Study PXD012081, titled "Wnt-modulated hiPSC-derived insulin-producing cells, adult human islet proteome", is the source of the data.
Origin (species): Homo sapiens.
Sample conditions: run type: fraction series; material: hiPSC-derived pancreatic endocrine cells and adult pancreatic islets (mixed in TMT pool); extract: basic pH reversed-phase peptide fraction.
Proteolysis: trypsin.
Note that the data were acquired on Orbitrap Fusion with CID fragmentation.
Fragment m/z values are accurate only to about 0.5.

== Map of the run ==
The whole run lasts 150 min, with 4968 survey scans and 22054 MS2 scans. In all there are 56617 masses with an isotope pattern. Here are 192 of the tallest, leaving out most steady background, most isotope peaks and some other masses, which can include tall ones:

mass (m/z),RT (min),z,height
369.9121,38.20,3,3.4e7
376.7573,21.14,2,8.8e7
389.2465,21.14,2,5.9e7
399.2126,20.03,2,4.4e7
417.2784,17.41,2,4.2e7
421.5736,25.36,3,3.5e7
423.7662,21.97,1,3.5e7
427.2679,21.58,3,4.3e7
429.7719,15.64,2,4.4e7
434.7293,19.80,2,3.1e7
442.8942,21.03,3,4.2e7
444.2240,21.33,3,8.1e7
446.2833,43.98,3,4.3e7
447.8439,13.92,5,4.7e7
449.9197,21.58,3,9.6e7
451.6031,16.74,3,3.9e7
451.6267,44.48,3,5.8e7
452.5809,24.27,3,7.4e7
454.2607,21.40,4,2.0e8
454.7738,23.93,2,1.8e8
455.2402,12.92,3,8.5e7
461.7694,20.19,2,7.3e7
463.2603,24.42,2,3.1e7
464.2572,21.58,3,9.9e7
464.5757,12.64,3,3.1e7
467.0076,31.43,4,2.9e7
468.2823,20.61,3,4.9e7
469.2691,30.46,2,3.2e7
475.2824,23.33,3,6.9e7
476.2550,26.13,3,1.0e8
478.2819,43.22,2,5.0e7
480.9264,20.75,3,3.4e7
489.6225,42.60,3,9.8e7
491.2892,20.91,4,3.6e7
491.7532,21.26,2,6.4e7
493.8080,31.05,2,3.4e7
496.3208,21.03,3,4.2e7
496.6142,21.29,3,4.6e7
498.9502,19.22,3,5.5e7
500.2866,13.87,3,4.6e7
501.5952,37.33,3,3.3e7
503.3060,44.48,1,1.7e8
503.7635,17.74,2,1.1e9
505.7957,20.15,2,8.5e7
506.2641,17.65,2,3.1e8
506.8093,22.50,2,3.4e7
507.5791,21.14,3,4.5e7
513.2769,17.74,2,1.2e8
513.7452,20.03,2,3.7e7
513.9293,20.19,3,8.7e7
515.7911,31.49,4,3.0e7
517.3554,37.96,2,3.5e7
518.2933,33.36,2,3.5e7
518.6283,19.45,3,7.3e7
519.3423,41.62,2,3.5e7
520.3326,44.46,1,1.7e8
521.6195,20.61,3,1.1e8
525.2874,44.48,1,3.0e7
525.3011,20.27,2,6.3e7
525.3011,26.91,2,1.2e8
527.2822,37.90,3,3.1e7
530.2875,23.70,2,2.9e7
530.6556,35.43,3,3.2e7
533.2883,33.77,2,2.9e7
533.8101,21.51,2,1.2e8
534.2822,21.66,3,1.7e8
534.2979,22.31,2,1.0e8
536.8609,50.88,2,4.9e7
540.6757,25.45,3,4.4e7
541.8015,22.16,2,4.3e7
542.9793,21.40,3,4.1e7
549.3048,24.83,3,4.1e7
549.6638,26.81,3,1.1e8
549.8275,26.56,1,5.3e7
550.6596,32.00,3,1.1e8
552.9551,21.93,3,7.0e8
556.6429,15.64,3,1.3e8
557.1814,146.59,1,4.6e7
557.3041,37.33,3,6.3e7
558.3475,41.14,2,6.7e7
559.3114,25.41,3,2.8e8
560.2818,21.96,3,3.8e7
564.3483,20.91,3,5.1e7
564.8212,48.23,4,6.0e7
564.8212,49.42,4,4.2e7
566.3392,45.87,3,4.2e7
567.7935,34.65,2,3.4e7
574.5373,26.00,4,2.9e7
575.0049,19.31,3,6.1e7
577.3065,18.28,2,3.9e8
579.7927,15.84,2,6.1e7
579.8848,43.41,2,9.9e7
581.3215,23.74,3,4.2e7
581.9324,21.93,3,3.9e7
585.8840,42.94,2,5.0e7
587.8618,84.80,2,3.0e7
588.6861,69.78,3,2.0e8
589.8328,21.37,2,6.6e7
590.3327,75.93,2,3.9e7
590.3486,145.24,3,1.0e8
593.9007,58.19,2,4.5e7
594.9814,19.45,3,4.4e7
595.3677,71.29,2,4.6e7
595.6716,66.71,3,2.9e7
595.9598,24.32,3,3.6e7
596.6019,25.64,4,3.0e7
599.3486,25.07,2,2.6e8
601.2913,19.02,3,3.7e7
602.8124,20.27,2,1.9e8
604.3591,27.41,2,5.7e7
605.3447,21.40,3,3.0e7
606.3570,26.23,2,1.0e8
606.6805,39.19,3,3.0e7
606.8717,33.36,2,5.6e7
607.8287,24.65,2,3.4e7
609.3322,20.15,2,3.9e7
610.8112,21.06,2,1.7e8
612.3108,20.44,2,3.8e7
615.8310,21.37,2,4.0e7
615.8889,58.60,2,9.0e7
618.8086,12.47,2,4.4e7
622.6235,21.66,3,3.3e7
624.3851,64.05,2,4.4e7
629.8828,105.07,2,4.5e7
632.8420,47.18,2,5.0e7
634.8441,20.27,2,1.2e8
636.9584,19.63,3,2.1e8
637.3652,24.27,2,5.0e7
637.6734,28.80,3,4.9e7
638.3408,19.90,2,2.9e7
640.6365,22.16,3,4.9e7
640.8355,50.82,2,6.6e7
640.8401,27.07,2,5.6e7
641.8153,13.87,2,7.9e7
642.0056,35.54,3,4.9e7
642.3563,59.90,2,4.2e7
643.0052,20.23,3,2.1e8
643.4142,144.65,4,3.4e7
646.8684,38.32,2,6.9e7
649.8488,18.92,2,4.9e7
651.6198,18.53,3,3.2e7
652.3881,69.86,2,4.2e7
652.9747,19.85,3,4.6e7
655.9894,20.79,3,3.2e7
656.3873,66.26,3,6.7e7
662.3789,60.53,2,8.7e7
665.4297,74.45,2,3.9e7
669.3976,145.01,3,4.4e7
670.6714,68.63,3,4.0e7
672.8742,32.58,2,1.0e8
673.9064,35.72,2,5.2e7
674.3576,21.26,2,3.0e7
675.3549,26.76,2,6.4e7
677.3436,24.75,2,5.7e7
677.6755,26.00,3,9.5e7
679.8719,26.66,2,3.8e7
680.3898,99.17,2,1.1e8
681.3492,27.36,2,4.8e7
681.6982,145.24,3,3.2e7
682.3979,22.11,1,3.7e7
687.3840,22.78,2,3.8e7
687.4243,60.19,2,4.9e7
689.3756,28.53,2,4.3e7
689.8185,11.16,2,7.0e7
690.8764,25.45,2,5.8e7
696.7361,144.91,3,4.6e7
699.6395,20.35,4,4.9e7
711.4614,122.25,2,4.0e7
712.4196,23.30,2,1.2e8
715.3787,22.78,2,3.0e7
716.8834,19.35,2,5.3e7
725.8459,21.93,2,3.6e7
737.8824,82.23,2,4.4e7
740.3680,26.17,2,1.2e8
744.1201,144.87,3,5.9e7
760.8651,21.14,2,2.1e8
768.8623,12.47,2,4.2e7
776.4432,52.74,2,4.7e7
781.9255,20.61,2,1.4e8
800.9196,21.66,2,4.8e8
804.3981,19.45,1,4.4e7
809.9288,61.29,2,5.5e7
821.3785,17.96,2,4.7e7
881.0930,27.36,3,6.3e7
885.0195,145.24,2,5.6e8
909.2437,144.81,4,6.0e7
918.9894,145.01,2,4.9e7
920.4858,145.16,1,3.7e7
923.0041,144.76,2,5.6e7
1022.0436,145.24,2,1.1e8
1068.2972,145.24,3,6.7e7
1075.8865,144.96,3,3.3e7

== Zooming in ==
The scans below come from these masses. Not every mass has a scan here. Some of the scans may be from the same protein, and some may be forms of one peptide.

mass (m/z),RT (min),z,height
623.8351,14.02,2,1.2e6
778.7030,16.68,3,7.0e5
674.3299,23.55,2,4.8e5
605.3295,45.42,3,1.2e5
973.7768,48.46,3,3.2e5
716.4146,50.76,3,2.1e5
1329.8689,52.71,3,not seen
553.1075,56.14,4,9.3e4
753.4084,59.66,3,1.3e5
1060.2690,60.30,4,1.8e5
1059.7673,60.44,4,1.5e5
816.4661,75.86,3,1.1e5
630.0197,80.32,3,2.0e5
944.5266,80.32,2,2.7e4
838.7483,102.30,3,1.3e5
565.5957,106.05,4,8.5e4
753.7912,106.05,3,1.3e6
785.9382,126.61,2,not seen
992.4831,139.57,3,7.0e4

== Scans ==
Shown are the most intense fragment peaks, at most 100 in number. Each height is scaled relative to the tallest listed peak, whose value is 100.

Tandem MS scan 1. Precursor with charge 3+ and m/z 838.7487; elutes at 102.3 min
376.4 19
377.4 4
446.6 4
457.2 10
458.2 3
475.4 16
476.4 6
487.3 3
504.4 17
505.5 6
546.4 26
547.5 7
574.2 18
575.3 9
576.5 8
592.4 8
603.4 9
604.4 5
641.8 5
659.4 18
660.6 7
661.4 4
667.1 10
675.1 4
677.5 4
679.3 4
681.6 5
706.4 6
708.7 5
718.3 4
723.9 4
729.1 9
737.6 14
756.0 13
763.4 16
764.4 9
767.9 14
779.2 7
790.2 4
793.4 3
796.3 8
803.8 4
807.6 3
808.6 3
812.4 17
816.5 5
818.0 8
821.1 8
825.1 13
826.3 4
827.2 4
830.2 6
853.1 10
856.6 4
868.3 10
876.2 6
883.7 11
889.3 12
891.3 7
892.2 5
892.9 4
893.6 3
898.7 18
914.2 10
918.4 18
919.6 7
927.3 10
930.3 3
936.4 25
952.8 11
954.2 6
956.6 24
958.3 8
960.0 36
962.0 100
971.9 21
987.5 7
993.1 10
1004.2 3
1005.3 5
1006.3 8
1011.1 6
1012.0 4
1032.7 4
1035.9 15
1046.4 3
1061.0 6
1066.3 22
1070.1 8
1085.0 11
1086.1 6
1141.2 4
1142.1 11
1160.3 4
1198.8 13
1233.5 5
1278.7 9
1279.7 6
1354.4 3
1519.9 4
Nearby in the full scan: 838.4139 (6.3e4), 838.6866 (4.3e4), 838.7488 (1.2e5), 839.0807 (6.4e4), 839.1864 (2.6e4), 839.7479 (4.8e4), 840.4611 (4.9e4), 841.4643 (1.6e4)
Proposed sequence: C(+57.02)MTTVSWDGDK(+229.16)LQC(+57.02)VQK(+229.16)
Reliability: highly likely, 90%
Peaks accounted for:
376.4	y1
377.4	y1 13C
504.4	y2
505.5	y2 13C
603.4	y3
756.0	b11²⁺
763.4	y4
764.4	y4 13C
767.9	y9²⁺
812.4	b12²⁺
825.1	y10²⁺
918.4	y11²⁺
956.6	b14²⁺
962.0	y12²⁺
1006.3	b15²⁺
1011.1	y13²⁺
1070.1	b16²⁺

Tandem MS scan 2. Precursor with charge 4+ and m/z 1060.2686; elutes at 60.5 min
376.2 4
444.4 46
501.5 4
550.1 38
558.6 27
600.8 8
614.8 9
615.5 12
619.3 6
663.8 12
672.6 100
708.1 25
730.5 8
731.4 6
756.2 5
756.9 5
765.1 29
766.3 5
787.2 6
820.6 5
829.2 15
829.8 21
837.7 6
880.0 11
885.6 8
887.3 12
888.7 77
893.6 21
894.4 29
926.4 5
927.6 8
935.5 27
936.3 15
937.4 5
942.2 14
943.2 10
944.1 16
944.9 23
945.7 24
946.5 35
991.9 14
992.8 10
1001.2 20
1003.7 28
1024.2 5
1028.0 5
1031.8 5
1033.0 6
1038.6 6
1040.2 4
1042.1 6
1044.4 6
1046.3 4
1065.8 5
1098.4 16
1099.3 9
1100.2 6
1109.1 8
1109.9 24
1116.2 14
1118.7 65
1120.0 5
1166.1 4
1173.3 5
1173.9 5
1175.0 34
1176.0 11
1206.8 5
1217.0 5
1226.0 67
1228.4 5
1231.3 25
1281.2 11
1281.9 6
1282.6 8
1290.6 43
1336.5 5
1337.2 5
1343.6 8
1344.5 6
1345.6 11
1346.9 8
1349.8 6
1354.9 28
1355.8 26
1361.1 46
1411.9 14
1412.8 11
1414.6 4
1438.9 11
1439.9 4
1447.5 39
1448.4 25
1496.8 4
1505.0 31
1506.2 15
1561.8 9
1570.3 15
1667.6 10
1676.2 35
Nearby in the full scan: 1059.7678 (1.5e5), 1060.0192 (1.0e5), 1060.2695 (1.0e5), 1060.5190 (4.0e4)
Proposed sequence: (+229.16)-NK(+229.16)ADNNIDAN(+0.98)EETLETDDTTIC(+57.02)SDRPPENEK(+229.16) via the M+1 peak
Reliability: about even, 50%
Lower-ranked matches: (+229.16)-NK(+229.16)ADNNIDANEETLETDDTTIC(+57.02)SDRPPENEK(+229.16) via the M+2 peak - less likely, 25%; (+229.16)-NK(+229.16)ADN(+0.98)NIDANEETLETDDTTIC(+57.02)SDRPPENEK(+229.16) via the M+1 peak - less likely, 5%
The 1 Da shift has two readings: isotope or deamidation.
Peaks accounted for, taking the likeliest candidate:
376.2	y1
444.4	b4²⁺
501.5	b5²⁺
550.1	y7²⁺
558.6	b6²⁺
614.8	b7²⁺
619.3	y3
672.6	b8²⁺
708.1	b9²⁺
888.7	y13²⁺
894.4	b12²⁺
944.9	b13²⁺
1003.7	y15²⁺
1098.4	y7
1099.3	y7 13C
1118.7	y17²⁺
1175.0	y18²⁺
1226.0	y19²⁺
1281.2	y20-H2O²⁺
1290.6	y20²⁺
1343.6	b8
1344.5	b8 13C
1345.6	y21-H2O²⁺
1354.9	y21²⁺
1414.6	b9
1447.5	y23²⁺
1505.0	y24²⁺
1570.3	b24²⁺
1676.2	y27²⁺

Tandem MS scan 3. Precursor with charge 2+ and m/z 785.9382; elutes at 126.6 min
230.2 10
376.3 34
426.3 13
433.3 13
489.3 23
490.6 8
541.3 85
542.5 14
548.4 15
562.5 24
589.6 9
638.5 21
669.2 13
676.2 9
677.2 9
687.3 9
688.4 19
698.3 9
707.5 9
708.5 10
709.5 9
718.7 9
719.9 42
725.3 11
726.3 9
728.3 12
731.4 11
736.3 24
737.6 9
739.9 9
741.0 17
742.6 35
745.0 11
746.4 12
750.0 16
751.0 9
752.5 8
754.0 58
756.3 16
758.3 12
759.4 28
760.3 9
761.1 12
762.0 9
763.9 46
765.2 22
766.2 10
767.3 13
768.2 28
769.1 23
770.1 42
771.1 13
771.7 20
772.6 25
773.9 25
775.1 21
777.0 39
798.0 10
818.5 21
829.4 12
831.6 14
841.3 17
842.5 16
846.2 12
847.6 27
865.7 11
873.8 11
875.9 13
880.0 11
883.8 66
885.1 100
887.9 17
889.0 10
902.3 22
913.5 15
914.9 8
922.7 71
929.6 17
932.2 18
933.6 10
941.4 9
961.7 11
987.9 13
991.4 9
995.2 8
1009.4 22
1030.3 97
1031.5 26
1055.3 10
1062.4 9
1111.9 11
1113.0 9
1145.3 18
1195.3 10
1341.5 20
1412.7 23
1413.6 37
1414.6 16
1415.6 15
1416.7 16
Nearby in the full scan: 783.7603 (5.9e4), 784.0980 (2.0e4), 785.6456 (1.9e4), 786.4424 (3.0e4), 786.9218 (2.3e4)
Proposed sequence: (+229.16)-PVDFTGYWK(+229.16)
Reliability: almost certain, 99%
Peaks accounted for:
376.3	y1
426.3	b2
541.3	b3
542.5	b3 13C
562.5	y2
688.4	b4
707.5	y3-H2O
725.3	y3
777.0	parent-H2O²⁺
883.8	y5
1009.4	b7
1030.3	y6
1031.5	y6 13C

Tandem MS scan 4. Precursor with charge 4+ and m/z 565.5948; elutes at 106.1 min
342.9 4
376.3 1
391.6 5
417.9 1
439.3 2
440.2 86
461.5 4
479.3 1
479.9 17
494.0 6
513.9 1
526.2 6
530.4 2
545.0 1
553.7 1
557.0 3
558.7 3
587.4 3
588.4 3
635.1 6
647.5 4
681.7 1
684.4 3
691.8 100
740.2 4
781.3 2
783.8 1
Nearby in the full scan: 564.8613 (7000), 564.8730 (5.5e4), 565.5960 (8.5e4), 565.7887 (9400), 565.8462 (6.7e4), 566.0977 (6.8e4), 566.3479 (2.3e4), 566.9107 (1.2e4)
Proposed sequence: (+229.16)-VRPASTGGLSLLPPPPGGK(+229.16)
Reliability: highly likely, 90%
Peaks accounted for:
342.9	y5²⁺
440.2	y7²⁺
587.4	y4
635.1	b11²⁺
684.4	y5
691.8	b12²⁺
740.2	b13²⁺

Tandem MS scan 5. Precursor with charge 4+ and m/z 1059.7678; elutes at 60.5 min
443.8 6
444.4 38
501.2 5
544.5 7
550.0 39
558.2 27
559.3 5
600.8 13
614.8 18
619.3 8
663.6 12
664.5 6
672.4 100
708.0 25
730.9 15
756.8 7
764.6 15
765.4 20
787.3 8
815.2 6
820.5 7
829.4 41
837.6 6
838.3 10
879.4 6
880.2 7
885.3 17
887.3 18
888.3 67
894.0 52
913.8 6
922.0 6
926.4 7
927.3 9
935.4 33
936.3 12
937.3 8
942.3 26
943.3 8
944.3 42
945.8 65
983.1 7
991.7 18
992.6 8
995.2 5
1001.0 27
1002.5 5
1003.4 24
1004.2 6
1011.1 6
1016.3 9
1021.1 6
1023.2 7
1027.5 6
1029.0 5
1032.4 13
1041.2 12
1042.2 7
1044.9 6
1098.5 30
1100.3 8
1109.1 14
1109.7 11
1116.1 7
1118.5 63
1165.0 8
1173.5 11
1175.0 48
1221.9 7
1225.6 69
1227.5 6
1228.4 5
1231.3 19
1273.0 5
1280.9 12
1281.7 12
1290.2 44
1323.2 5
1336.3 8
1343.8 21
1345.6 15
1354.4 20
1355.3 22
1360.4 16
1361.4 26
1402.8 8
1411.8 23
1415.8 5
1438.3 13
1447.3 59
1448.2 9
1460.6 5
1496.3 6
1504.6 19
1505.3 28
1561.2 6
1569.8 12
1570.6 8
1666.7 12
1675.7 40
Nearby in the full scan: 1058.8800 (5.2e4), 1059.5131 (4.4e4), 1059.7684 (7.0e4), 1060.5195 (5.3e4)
Proposed sequence: (+229.16)-NK(+229.16)ADNNIDANEETLETDDTTIC(+57.02)SDRPPENEK(+229.16)
Reliability: almost certain, 98%
Peaks accounted for:
444.4	b4²⁺
550.0	y7²⁺
558.2	b6²⁺
614.8	b7²⁺
619.3	y3
672.4	b8²⁺
708.0	b9²⁺
730.9	y10²⁺
765.4	b10²⁺
829.4	b11²⁺
894.0	b12²⁺
942.3	y6
943.3	y6 13C
944.3	b13²⁺
945.8	y14²⁺
1001.0	b14²⁺
1003.4	y15²⁺ or y24³⁺
1041.2	y25³⁺
1098.5	y7
1109.7	y17-H2O²⁺
1116.1	b16²⁺
1118.5	y17²⁺
1173.5	b17²⁺ or y29-H2O³⁺
1175.0	y18²⁺
1225.6	y19²⁺
1231.3	b18²⁺
1290.2	y20²⁺
1343.8	b8
1345.6	y21-H2O²⁺
1402.8	y22-H2O²⁺
1411.8	y22²⁺
1438.3	y23-H2O²⁺
1447.3	y23²⁺
1460.6	y10
1504.6	y24²⁺
1569.8	b24²⁺
1675.7	y27²⁺

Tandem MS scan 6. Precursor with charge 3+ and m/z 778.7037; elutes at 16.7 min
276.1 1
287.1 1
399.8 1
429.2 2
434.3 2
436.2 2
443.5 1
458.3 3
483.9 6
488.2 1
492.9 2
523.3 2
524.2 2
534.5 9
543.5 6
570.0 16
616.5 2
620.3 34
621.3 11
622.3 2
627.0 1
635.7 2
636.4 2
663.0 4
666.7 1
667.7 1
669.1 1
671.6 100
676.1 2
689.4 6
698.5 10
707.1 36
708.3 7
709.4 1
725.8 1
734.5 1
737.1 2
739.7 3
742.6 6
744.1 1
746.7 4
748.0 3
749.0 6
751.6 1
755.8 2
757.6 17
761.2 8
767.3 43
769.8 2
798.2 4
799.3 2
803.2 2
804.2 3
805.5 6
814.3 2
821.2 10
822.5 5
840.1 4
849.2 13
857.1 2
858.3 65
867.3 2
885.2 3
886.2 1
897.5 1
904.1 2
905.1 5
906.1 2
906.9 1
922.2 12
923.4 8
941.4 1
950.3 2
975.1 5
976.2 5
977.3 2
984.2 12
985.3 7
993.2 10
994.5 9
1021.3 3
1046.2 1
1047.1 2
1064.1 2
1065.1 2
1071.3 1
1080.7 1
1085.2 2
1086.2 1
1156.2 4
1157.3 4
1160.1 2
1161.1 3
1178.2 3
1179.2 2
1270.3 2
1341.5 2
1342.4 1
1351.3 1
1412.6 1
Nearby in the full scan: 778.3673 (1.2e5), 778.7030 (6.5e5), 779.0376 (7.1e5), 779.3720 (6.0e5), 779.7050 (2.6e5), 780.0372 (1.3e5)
Proposed sequence: (+229.16)-NNPNESVTANAATNSPSC(+57.02)TR
Reliability: almost certain, 99%
Peaks accounted for:
458.3	b2
620.3	y5
621.3	y5 13C
635.7	b10²⁺
671.6	b11²⁺
707.1	y6
708.3	y6 13C
757.6	b13²⁺
798.2	b5
799.3	b5 13C
803.2	y7-H2O
804.2	y7-NH3
814.3	b14²⁺
821.2	y7
849.2	b15-H2O²⁺ or b15-NH3²⁺
858.3	b15²⁺
885.2	b6
886.2	b6 13C
922.2	y8
923.4	y8 13C
976.2	y9-NH3
977.3	y9-NH3 13C
984.2	b7
985.3	b7 13C
993.2	y9
1085.2	b8
1086.2	b8 13C
1178.2	y11
1179.2	y11 13C

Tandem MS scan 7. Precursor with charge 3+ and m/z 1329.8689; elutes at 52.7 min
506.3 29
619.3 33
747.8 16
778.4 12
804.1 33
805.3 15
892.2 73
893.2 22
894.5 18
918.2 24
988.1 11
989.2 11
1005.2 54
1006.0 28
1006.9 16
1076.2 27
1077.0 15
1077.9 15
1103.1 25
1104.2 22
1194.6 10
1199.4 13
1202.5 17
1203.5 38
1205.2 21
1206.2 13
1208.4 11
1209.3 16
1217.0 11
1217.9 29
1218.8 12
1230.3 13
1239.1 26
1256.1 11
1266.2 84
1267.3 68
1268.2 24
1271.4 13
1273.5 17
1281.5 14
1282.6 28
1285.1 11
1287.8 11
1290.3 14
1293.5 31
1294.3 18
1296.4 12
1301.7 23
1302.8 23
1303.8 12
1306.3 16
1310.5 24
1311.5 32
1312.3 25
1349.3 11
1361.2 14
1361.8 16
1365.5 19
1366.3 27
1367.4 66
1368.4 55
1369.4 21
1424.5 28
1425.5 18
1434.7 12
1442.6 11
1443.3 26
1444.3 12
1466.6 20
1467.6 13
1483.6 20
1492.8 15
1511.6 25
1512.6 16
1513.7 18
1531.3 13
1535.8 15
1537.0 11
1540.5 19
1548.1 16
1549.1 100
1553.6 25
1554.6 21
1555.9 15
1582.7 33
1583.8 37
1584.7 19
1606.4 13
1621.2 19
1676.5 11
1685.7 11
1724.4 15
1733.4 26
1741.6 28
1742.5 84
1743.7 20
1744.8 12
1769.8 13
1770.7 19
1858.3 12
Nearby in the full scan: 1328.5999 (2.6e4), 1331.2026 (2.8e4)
Proposed sequence: (+229.16)-VC(+57.02)EC(+57.02)NPN(+0.98)YTGSAC(+57.02)DC(+57.02)SLDTSTC(+57.02)EASNGQIC(+57.02)NGR
Reliability: about even, 40%
Lower-ranked matches: (+229.16)-VC(+57.02)EC(+57.02)N(+0.98)PNYTGSAC(+57.02)DC(+57.02)SLDTSTC(+57.02)EASNGQIC(+57.02)NGR - less likely, 20%; (+229.16)-VC(+57.02)EC(+57.02)NPNYTGSAC(+57.02)DC(+57.02)SLDTSTC(+57.02)EASNGQIC(+57.02)NGR via the M+1 peak - less likely, 5%
Peaks accounted for, taking the likeliest candidate:
619.3	y5
804.1	y7
805.3	y7 13C
892.2	b5
893.2	b5 13C
918.2	y8
1005.2	y9
1006.0	y9 13C
1076.2	y10
1205.2	y11
1206.2	y11 13C
1217.9	b19²⁺
1310.5	y24²⁺
1361.2	y25²⁺
1365.5	y12
1442.6	y26²⁺
1466.6	y13
1467.6	y13 13C
1553.6	y14
1554.6	y14 13C
1583.8	b26-H2O²⁺ or b12
1621.2	b27²⁺
1685.7	y30²⁺

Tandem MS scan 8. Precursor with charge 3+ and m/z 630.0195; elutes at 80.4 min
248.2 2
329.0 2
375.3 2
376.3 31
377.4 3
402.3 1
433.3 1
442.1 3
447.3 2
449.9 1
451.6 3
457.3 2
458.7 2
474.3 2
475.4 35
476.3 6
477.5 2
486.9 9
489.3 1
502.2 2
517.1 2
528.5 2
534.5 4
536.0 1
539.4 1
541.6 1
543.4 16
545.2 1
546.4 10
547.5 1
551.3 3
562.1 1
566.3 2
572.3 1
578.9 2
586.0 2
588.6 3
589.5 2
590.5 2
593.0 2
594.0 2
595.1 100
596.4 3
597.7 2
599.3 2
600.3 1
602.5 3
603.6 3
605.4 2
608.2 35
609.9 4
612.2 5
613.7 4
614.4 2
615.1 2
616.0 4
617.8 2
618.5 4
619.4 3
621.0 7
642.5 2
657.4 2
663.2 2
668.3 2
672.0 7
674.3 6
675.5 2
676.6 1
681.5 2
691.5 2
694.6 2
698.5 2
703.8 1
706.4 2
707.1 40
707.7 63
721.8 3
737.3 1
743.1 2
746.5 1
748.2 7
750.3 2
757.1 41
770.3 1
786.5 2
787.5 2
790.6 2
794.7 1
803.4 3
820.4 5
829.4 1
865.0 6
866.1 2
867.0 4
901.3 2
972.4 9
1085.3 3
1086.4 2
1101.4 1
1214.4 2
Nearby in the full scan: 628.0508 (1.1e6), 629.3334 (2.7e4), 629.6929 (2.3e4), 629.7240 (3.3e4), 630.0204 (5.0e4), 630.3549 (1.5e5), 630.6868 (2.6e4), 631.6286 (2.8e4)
Proposed sequence: (+229.16)-QVDEEAALEQAVK(+229.16)
Reliability: almost certain, 99%
Peaks accounted for:
376.3	y1
377.4	y1 13C
475.4	y2
476.3	y2 13C
486.9	b7²⁺
543.4	b8²⁺
546.4	y3
547.5	y3 13C
608.2	b9²⁺
657.4	y4-NH3
672.0	b10²⁺
707.7	b11²⁺
757.1	b12²⁺
972.4	b7

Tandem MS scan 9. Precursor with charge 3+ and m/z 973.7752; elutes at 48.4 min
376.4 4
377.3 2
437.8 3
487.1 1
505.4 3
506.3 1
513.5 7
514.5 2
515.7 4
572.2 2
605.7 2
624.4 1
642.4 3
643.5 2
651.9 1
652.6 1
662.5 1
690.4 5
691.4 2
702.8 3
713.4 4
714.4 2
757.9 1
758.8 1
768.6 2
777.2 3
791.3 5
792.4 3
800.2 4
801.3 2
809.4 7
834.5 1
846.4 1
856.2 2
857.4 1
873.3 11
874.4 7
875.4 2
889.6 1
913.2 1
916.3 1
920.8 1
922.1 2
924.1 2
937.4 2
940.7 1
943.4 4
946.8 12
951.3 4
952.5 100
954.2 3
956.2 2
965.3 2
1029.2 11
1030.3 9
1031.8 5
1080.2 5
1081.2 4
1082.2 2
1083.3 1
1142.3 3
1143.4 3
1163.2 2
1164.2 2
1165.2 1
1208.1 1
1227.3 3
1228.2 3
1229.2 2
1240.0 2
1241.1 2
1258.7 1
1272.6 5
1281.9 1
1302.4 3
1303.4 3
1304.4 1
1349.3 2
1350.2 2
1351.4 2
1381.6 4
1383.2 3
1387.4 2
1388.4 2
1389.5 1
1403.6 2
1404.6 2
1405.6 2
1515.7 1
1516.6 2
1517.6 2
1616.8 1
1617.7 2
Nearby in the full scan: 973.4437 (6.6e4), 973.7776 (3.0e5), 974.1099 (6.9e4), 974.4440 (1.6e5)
Proposed sequence: (+229.16)-FQGQTC(+57.02)EM(+15.99)C(+57.02)Q(+0.98)TC(+57.02)LGVC(+57.02)AEHK(+229.16)
Reliability: about even, 50%
Lower-ranked matches: (+229.16)-FQGQTC(+57.02)EM(+15.99)C(+57.02)QTC(+57.02)LGVC(+57.02)AEHK(+229.16) via the M+1 peak - less likely, 20%; (+229.16)-FQGQ(+0.98)TC(+57.02)EM(+15.99)C(+57.02)QTC(+57.02)LGVC(+57.02)AEHK(+229.16) - less likely, 10%
Peaks accounted for, taking the likeliest candidate:
376.4	y1
505.4	b2
642.4	y3
690.4	b4
691.4	b4 13C
713.4	y4
714.4	y4 13C
791.3	b5
792.4	b5 13C
809.4	b11²⁺
873.3	y5
874.4	y5 13C
951.3	b6
1029.2	y7
1080.2	b7
1081.2	b7 13C
1142.3	y8
1227.3	b8
1302.4	y9
1403.6	y10
1404.6	y10 13C

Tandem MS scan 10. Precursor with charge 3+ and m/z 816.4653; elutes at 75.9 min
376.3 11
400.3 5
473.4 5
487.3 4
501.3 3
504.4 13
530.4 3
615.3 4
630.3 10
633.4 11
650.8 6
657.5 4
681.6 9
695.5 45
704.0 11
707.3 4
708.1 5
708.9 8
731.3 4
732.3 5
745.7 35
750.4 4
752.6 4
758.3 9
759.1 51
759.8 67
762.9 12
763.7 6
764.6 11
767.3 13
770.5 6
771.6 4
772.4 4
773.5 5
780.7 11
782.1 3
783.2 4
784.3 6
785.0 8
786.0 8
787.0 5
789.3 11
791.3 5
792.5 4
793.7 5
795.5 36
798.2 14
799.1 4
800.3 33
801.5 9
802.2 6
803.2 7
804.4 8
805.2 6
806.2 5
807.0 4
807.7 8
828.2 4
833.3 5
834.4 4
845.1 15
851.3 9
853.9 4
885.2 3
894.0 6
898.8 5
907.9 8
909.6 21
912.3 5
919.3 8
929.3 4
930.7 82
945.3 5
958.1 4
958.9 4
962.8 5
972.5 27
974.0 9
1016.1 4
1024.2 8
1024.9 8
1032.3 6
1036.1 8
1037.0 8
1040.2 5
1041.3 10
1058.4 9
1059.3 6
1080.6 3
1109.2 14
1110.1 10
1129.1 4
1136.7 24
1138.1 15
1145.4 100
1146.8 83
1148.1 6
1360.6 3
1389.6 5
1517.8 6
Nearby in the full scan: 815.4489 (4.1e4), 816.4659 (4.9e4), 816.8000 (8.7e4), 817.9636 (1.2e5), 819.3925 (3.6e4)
Proposed sequence: (+229.16)-GITEEC(+57.02)LK(+229.16)QPSLEQK(+229.16)
Reliability: almost certain, 99%
Peaks accounted for:
376.3	y1
400.3	b2
473.4	a3
487.3	y2-NH3
501.3	b3
504.4	y2
630.3	b4
633.4	y3
695.5	b8²⁺
708.9	y8²⁺
759.8	b9²⁺
845.1	y10²⁺
851.3	b11²⁺
907.9	b12²⁺
909.6	y11²⁺
919.3	b6
930.7	y6
972.5	b13²⁺
974.0	y12²⁺
1024.9	y13²⁺
1517.8	b9

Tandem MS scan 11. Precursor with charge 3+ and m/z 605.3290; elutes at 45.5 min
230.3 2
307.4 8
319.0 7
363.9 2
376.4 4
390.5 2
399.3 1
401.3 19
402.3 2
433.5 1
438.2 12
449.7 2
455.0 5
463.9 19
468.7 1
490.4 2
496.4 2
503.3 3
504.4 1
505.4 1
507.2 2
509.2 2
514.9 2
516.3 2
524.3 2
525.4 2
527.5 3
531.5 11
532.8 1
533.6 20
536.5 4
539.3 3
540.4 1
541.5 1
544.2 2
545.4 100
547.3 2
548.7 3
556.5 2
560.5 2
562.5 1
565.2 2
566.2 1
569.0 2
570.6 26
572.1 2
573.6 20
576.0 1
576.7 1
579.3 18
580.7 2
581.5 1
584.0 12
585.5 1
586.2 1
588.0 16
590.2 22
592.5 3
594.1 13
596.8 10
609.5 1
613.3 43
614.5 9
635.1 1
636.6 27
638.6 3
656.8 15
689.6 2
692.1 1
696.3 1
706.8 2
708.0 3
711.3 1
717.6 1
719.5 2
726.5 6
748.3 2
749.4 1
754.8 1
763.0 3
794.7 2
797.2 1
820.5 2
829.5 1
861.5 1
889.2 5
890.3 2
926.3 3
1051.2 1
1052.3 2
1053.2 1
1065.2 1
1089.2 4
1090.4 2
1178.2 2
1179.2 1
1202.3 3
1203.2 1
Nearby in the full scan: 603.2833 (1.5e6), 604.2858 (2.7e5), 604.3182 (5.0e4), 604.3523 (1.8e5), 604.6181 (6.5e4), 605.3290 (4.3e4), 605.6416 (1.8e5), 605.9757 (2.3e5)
Proposed sequence: not identified

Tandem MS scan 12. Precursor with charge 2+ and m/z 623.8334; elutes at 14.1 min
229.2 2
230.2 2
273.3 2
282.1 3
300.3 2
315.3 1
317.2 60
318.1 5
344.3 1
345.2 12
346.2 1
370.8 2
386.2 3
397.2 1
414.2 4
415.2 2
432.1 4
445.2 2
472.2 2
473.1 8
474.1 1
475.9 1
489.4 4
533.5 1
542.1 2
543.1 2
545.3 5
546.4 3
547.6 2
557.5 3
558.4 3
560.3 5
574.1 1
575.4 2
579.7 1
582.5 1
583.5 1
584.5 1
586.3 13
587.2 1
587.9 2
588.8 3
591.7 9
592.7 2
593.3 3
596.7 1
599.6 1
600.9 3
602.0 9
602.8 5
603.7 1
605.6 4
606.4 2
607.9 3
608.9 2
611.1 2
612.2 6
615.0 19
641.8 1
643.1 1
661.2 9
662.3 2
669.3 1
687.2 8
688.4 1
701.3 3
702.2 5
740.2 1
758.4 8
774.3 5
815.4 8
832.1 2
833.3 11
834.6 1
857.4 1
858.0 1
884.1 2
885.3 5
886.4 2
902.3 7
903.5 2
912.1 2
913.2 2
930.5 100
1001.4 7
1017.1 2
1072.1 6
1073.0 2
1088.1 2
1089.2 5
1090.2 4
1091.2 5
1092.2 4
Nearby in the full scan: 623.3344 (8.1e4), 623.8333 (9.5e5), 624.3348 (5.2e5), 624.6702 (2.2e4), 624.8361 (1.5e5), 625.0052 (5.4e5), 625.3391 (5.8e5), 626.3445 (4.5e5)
Proposed sequence: (+229.16)-DQEGVQSVR
Reliability: almost certain, 99%
Peaks accounted for:
317.2	a1
345.2	b1
473.1	b2
474.1	b2 13C
602.0	b3
615.0	parent-H2O²⁺
758.4	b5
774.3	y7
885.3	y8-NH3
902.3	y8

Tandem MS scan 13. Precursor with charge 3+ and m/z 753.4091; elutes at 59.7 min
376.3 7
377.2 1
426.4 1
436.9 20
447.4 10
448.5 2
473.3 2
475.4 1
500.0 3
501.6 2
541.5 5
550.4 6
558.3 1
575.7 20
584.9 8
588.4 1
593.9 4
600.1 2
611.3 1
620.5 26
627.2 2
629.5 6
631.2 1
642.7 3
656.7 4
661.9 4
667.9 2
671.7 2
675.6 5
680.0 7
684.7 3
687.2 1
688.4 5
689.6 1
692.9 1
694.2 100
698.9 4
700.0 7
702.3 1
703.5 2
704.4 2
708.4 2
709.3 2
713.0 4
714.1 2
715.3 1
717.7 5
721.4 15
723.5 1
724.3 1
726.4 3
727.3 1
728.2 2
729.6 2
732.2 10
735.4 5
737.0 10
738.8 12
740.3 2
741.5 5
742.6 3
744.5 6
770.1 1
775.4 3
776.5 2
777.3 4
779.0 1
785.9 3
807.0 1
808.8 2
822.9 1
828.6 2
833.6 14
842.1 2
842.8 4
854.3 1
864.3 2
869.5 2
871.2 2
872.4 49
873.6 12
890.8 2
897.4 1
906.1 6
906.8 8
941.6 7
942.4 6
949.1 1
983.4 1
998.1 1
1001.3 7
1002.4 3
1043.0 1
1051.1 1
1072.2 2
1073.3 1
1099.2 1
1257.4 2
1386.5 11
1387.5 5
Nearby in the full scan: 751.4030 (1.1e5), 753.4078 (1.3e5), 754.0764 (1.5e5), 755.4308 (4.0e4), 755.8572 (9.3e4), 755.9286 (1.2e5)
Proposed sequence: (+229.16)-M(+15.99)HILEETSAEPSLQAK(+229.16)
Reliability: almost certain, 99%
Peaks accounted for:
376.3	y1
436.9	y6²⁺
447.4	y2
448.5	y2 13C
593.9	b8²⁺
620.5	b9-H2O²⁺
627.2	b3
629.5	b9²⁺
688.4	y4
694.2	b10²⁺
775.4	y5
776.5	y5 13C
785.9	b12²⁺
833.6	b13-H2O²⁺
869.5	b5
872.4	y6
941.6	y15²⁺
1257.4	b9
1386.5	b10
1387.5	b10 13C

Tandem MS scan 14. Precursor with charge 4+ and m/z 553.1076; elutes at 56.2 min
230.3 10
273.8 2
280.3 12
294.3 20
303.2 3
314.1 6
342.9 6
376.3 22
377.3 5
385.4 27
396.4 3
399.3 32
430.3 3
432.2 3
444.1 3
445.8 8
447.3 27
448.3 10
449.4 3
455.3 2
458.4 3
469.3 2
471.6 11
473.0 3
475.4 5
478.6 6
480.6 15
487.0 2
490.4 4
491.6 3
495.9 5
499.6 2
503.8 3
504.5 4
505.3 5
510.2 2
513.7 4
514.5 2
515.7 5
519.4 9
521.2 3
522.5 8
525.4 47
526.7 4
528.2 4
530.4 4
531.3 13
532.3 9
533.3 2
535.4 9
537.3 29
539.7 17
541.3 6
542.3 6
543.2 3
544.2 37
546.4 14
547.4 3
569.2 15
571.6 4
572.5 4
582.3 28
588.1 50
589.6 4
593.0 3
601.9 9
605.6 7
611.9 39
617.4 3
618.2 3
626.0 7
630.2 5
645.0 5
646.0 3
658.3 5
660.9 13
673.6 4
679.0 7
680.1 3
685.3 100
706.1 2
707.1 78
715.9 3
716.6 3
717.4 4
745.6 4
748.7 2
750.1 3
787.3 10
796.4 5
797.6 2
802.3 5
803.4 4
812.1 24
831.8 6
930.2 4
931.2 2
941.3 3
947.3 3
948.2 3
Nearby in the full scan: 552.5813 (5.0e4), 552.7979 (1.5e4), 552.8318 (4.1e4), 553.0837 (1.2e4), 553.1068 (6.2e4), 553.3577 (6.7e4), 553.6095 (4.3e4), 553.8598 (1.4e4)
Proposed sequence: (+229.16)-K(+229.16)PIPLENPK(+229.16)EK(+229.16)
Reliability: almost certain, 99%
Peaks accounted for:
294.3	b1²⁺
376.3	y1
377.3	y1 13C
399.3	b3²⁺
480.6	y4²⁺
505.3	y2
537.3	y5²⁺
569.2	b6²⁺ or b9³⁺
601.9	y6²⁺
707.1	y8²⁺
812.1	y10²⁺

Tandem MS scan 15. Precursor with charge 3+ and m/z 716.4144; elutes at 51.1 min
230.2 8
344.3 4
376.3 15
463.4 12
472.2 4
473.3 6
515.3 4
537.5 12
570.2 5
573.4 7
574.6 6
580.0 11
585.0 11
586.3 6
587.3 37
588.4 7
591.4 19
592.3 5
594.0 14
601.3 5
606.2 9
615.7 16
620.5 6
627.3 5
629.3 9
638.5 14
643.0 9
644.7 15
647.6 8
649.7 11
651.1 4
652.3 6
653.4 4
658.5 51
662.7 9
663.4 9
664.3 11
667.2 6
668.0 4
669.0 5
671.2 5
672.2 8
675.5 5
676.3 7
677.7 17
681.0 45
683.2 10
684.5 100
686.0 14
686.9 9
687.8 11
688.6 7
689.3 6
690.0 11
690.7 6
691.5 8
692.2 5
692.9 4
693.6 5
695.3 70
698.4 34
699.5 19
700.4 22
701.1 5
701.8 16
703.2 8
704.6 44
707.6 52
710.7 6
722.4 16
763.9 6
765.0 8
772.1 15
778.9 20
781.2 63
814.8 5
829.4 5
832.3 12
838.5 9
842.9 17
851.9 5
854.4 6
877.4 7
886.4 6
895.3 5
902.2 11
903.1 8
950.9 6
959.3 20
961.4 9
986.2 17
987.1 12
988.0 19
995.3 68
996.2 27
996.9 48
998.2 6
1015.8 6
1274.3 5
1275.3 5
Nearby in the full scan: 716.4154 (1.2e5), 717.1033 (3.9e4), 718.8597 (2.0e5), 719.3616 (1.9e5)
Proposed sequence: (+229.16)-NGADEK(+229.16)LEQIQSK(+229.16)
Reliability: almost certain, 99%
Peaks accounted for:
344.3	b1
376.3	y1
463.4	y2
537.5	b6²⁺
573.4	y3-H2O
585.0	b7-H2O²⁺
587.3	b4
588.4	b4 13C
591.4	y3
592.3	y3 13C
594.0	b7²⁺
658.5	b8²⁺
698.4	b5-H2O
699.5	b5-H2O 13C
704.6	y4
707.6	y8-H2O²⁺
722.4	b9²⁺
772.1	y9-H2O²⁺
778.9	b10²⁺
781.2	y9²⁺
838.5	y10²⁺
842.9	b11²⁺
961.4	y6

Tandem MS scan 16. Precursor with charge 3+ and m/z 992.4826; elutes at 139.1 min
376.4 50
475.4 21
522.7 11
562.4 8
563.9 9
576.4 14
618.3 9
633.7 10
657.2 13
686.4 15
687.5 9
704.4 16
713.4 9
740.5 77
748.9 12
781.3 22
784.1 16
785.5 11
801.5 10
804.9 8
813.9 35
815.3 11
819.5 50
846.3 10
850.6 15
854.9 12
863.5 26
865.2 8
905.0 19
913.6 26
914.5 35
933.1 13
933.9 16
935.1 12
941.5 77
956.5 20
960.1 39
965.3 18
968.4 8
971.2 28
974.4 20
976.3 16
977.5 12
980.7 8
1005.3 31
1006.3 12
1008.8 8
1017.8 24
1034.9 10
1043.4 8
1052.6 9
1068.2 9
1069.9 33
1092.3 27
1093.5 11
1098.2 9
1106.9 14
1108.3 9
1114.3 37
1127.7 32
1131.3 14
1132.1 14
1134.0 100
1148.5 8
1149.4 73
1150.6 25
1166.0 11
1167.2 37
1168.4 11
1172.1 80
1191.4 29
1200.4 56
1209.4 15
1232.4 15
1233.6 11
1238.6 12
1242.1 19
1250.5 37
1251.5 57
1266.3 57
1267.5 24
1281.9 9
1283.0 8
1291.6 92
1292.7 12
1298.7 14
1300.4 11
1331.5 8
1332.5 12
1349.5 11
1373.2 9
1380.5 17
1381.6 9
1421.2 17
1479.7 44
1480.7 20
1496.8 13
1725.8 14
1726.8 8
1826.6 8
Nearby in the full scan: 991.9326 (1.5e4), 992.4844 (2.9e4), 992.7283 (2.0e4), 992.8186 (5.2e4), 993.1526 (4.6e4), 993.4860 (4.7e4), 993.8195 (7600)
Proposed sequence: (+229.16)-C(+57.02)VEYC(+57.02)PEVNVM(+15.99)VTGSWDQTVK(+229.16)
Reliability: almost certain, 99%
Peaks accounted for:
376.4	y1
576.4	y3
618.3	b3
704.4	y4
740.5	b10²⁺
748.9	y11²⁺
781.3	b4
804.9	b11-H2O²⁺
813.9	b11²⁺
819.5	y5
863.5	b12²⁺
913.6	b13²⁺
1005.3	y6
1006.3	y6 13C
1008.8	y16-H2O²⁺
1017.8	y16²⁺
1069.9	b16-H2O²⁺
1092.3	y7
1098.2	y17²⁺
1149.4	y8
1167.2	b7
1191.4	b18-H2O²⁺
1200.4	b18²⁺
1232.4	y9-H2O
1233.6	y9-H2O 13C
1242.1	b19-H2O²⁺
1250.5	y9
1251.5	b19²⁺
1266.3	b8
1267.5	b8 13C
1291.6	b20-H2O²⁺
1300.4	b20²⁺
1331.5	y10-H2O
1349.5	y10
1380.5	b9
1381.6	b9 13C
1479.7	b10
1480.7	b10 13C
1496.8	y11
1826.6	b13

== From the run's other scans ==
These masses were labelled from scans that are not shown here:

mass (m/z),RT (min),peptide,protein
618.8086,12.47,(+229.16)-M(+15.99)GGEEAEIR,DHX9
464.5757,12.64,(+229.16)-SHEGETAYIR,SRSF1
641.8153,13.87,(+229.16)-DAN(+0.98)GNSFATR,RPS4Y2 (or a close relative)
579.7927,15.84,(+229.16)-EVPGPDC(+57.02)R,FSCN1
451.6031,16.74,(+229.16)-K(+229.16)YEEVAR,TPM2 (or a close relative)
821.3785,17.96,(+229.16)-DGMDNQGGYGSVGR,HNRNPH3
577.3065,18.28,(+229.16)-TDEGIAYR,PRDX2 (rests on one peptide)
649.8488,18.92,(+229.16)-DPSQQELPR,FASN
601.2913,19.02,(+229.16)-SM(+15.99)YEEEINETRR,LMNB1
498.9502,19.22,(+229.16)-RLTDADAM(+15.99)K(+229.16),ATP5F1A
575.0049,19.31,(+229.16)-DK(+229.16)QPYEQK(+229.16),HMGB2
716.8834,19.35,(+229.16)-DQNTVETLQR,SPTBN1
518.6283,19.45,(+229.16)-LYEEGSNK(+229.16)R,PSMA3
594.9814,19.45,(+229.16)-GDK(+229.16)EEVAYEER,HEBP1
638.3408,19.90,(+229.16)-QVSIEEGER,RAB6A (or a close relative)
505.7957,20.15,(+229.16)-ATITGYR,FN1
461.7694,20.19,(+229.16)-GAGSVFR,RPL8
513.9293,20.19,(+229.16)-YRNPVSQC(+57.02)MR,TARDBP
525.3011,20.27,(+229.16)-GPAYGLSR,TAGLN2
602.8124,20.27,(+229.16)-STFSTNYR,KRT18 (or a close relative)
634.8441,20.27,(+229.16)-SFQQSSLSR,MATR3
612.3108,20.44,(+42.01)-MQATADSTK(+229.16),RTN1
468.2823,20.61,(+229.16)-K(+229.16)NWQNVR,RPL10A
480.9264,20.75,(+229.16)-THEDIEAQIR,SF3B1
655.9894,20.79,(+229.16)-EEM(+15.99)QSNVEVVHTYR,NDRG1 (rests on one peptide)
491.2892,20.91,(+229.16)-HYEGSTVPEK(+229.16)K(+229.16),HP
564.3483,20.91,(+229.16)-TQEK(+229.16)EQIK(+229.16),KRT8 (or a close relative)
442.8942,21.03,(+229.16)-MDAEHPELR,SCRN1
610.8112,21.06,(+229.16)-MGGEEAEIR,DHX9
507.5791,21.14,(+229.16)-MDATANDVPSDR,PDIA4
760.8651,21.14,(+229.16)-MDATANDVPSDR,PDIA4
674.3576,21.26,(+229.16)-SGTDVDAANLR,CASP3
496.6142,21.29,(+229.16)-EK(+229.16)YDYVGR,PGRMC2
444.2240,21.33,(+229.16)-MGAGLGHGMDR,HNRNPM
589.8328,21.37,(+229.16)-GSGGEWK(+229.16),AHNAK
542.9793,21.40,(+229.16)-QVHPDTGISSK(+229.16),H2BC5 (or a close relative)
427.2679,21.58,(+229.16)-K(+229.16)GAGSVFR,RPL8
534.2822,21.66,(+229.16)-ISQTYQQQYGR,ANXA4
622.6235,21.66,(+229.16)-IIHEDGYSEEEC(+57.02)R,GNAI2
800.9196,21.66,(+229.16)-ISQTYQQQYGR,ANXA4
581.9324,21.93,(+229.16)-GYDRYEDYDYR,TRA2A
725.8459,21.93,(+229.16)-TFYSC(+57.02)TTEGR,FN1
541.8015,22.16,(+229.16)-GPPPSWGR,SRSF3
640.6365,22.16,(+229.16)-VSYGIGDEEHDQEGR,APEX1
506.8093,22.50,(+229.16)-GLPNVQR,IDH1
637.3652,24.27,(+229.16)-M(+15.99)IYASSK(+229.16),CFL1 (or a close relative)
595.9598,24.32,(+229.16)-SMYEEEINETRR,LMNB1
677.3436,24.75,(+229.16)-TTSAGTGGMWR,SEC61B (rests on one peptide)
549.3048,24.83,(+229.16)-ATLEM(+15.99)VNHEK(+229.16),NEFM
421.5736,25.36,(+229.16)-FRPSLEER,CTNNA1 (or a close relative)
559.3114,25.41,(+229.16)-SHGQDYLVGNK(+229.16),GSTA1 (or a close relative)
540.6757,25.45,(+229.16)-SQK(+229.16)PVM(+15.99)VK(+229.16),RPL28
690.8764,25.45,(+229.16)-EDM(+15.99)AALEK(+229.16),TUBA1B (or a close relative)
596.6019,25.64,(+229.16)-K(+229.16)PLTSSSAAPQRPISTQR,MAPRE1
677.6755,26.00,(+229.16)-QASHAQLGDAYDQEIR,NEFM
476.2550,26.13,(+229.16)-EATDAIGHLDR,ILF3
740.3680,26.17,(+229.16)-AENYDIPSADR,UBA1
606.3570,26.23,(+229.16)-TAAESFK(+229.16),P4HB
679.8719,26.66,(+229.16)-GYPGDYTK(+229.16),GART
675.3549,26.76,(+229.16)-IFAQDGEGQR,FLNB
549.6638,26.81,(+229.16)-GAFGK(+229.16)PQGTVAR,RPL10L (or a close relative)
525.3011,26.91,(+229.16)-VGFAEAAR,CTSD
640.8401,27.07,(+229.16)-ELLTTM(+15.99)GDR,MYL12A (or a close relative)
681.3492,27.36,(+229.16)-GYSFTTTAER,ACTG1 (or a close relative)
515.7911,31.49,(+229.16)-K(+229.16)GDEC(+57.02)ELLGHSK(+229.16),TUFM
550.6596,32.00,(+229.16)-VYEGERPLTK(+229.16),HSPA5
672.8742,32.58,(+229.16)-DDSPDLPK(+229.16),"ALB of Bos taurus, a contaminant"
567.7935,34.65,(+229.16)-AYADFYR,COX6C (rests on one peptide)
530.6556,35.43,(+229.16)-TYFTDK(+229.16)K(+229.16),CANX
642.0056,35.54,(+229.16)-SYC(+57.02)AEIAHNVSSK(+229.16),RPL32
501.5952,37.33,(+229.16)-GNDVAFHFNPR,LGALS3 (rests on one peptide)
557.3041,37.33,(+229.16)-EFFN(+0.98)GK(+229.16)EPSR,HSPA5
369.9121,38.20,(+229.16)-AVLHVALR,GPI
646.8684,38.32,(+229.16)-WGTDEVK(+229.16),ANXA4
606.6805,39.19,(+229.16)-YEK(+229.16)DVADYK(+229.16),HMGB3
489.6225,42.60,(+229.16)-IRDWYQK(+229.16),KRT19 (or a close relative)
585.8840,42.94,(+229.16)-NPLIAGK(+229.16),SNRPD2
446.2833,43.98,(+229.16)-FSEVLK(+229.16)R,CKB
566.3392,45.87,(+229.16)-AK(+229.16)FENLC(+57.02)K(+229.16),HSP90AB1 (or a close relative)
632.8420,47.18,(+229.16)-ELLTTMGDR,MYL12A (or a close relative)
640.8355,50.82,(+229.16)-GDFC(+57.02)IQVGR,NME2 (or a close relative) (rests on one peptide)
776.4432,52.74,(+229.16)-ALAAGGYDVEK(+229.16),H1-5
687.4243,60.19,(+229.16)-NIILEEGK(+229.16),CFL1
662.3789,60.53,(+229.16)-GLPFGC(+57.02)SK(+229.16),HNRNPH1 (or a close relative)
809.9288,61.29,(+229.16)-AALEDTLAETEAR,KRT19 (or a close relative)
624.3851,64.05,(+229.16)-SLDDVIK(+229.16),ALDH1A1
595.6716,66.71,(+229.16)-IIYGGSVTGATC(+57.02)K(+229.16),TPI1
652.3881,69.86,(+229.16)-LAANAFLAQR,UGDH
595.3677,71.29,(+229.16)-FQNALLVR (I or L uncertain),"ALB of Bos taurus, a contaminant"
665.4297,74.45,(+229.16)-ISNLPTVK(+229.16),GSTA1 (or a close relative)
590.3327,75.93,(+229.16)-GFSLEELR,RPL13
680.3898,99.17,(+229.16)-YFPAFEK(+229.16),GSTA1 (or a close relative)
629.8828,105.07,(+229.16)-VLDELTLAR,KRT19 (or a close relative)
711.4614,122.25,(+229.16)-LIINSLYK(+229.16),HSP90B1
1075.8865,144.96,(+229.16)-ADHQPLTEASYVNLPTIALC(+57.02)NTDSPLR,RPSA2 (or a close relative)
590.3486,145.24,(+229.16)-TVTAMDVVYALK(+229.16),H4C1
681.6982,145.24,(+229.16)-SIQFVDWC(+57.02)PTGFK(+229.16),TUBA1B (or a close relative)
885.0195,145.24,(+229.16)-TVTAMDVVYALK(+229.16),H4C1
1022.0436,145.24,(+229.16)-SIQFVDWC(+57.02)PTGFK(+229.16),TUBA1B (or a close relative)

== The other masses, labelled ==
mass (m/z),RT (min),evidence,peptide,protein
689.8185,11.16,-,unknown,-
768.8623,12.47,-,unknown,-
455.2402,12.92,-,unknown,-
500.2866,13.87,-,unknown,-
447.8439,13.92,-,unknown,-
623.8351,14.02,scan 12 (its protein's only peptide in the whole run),(+229.16)-DQEGVQSVR,EVC2 (rests on one peptide)
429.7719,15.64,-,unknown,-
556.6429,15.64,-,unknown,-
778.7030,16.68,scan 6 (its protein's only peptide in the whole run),(+229.16)-NNPNESVTANAATNSPSC(+57.02)TR,SECISBP2 (rests on one peptide)
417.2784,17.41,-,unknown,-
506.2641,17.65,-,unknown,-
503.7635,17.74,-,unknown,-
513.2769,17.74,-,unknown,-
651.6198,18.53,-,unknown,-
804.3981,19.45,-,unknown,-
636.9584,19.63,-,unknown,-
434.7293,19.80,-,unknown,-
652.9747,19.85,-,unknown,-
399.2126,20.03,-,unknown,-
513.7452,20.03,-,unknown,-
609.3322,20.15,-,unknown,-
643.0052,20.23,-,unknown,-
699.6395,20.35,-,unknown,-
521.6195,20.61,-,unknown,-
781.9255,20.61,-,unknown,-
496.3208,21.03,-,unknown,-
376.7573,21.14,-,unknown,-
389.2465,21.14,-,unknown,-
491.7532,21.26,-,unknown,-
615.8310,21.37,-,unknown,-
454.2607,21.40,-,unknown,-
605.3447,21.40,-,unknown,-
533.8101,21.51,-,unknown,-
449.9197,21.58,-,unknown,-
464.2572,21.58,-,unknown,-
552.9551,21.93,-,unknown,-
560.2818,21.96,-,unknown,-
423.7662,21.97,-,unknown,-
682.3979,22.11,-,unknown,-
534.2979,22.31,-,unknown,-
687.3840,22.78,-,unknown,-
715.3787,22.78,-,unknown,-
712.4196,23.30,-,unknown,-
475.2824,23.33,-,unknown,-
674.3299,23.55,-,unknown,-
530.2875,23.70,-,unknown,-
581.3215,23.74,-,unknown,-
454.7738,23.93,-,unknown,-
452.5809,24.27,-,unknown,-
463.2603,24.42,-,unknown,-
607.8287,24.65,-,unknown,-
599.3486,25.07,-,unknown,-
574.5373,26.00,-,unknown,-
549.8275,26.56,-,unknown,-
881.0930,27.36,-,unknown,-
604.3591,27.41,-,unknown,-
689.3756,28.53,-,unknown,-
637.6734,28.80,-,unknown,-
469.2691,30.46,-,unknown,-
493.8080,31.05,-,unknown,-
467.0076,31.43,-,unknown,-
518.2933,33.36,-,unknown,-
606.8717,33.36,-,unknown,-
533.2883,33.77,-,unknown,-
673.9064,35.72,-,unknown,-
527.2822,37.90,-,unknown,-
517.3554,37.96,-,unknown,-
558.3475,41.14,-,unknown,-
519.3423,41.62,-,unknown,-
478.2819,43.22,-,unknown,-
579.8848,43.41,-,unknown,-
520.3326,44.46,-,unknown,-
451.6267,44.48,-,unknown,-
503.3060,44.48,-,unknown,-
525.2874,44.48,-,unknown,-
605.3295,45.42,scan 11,unknown,-
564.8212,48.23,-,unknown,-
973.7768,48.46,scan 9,(+229.16)-FQGQTC(+57.02)EM(+15.99)C(+57.02)Q(+0.98)TC(+57.02)LGVC(+57.02)AEHK(+229.16) (uncertain),"ITGB1, if the peptide is right"
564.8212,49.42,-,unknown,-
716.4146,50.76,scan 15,(+229.16)-NGADEK(+229.16)LEQIQSK(+229.16),ATF7IP
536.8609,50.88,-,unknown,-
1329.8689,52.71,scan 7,(+229.16)-VC(+57.02)EC(+57.02)NPN(+0.98)YTGSAC(+57.02)DC(+57.02)SLDTSTC(+57.02)EASNGQIC(+57.02)NGR (only a guess),"ITGB1, if the peptide is right"
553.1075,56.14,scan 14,(+229.16)-K(+229.16)PIPLENPK(+229.16)EK(+229.16),NOC3L
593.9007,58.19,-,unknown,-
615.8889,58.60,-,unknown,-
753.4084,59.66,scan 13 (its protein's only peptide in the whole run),(+229.16)-M(+15.99)HILEETSAEPSLQAK(+229.16),MRTFA (rests on one peptide)
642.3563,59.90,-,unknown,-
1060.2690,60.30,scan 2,(+229.16)-NK(+229.16)ADNNIDAN(+0.98)EETLETDDTTIC(+57.02)SDRPPENEK(+229.16) via the M+1 peak (uncertain),ATF7IP
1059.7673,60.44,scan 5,(+229.16)-NK(+229.16)ADNNIDANEETLETDDTTIC(+57.02)SDRPPENEK(+229.16),ATF7IP
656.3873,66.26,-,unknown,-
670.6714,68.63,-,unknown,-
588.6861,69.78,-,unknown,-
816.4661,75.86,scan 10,(+229.16)-GITEEC(+57.02)LK(+229.16)QPSLEQK(+229.16),ACIN1
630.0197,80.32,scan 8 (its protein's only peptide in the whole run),(+229.16)-QVDEEAALEQAVK(+229.16),CABIN1 (rests on one peptide)
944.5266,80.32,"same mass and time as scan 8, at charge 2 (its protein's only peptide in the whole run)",(+229.16)-QVDEEAALEQAVK(+229.16),CABIN1 (rests on one peptide)
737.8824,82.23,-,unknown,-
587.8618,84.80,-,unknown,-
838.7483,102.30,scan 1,C(+57.02)MTTVSWDGDK(+229.16)LQC(+57.02)VQK(+229.16),RBP1
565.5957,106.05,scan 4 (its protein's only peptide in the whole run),(+229.16)-VRPASTGGLSLLPPPPGGK(+229.16),NECAP2 (rests on one peptide)
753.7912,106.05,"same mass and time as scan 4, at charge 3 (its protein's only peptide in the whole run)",(+229.16)-VRPASTGGLSLLPPPPGGK(+229.16),NECAP2 (rests on one peptide)
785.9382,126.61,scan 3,(+229.16)-PVDFTGYWK(+229.16),RBP1
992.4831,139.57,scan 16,(+229.16)-C(+57.02)VEYC(+57.02)PEVNVM(+15.99)VTGSWDQTVK(+229.16),BUB3
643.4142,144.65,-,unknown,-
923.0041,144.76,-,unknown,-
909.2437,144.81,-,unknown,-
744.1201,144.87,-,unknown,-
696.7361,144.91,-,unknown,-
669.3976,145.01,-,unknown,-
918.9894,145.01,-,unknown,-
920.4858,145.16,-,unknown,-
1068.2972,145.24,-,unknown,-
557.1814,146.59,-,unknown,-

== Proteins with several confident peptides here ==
- Scans 1 and 3: 2 peptides of Retinol-binding protein 1 (RBP1, P09455). These scans cover residues 2-10 and 83-99 of its 135 residues.
- Scans 2, 5 and 15: 2 peptides of Activating transcription factor 7-interacting protein 1 (ATF7IP, Q6VMQ6). These scans cover residues 320-332 and 339-369 of its 1270 residues.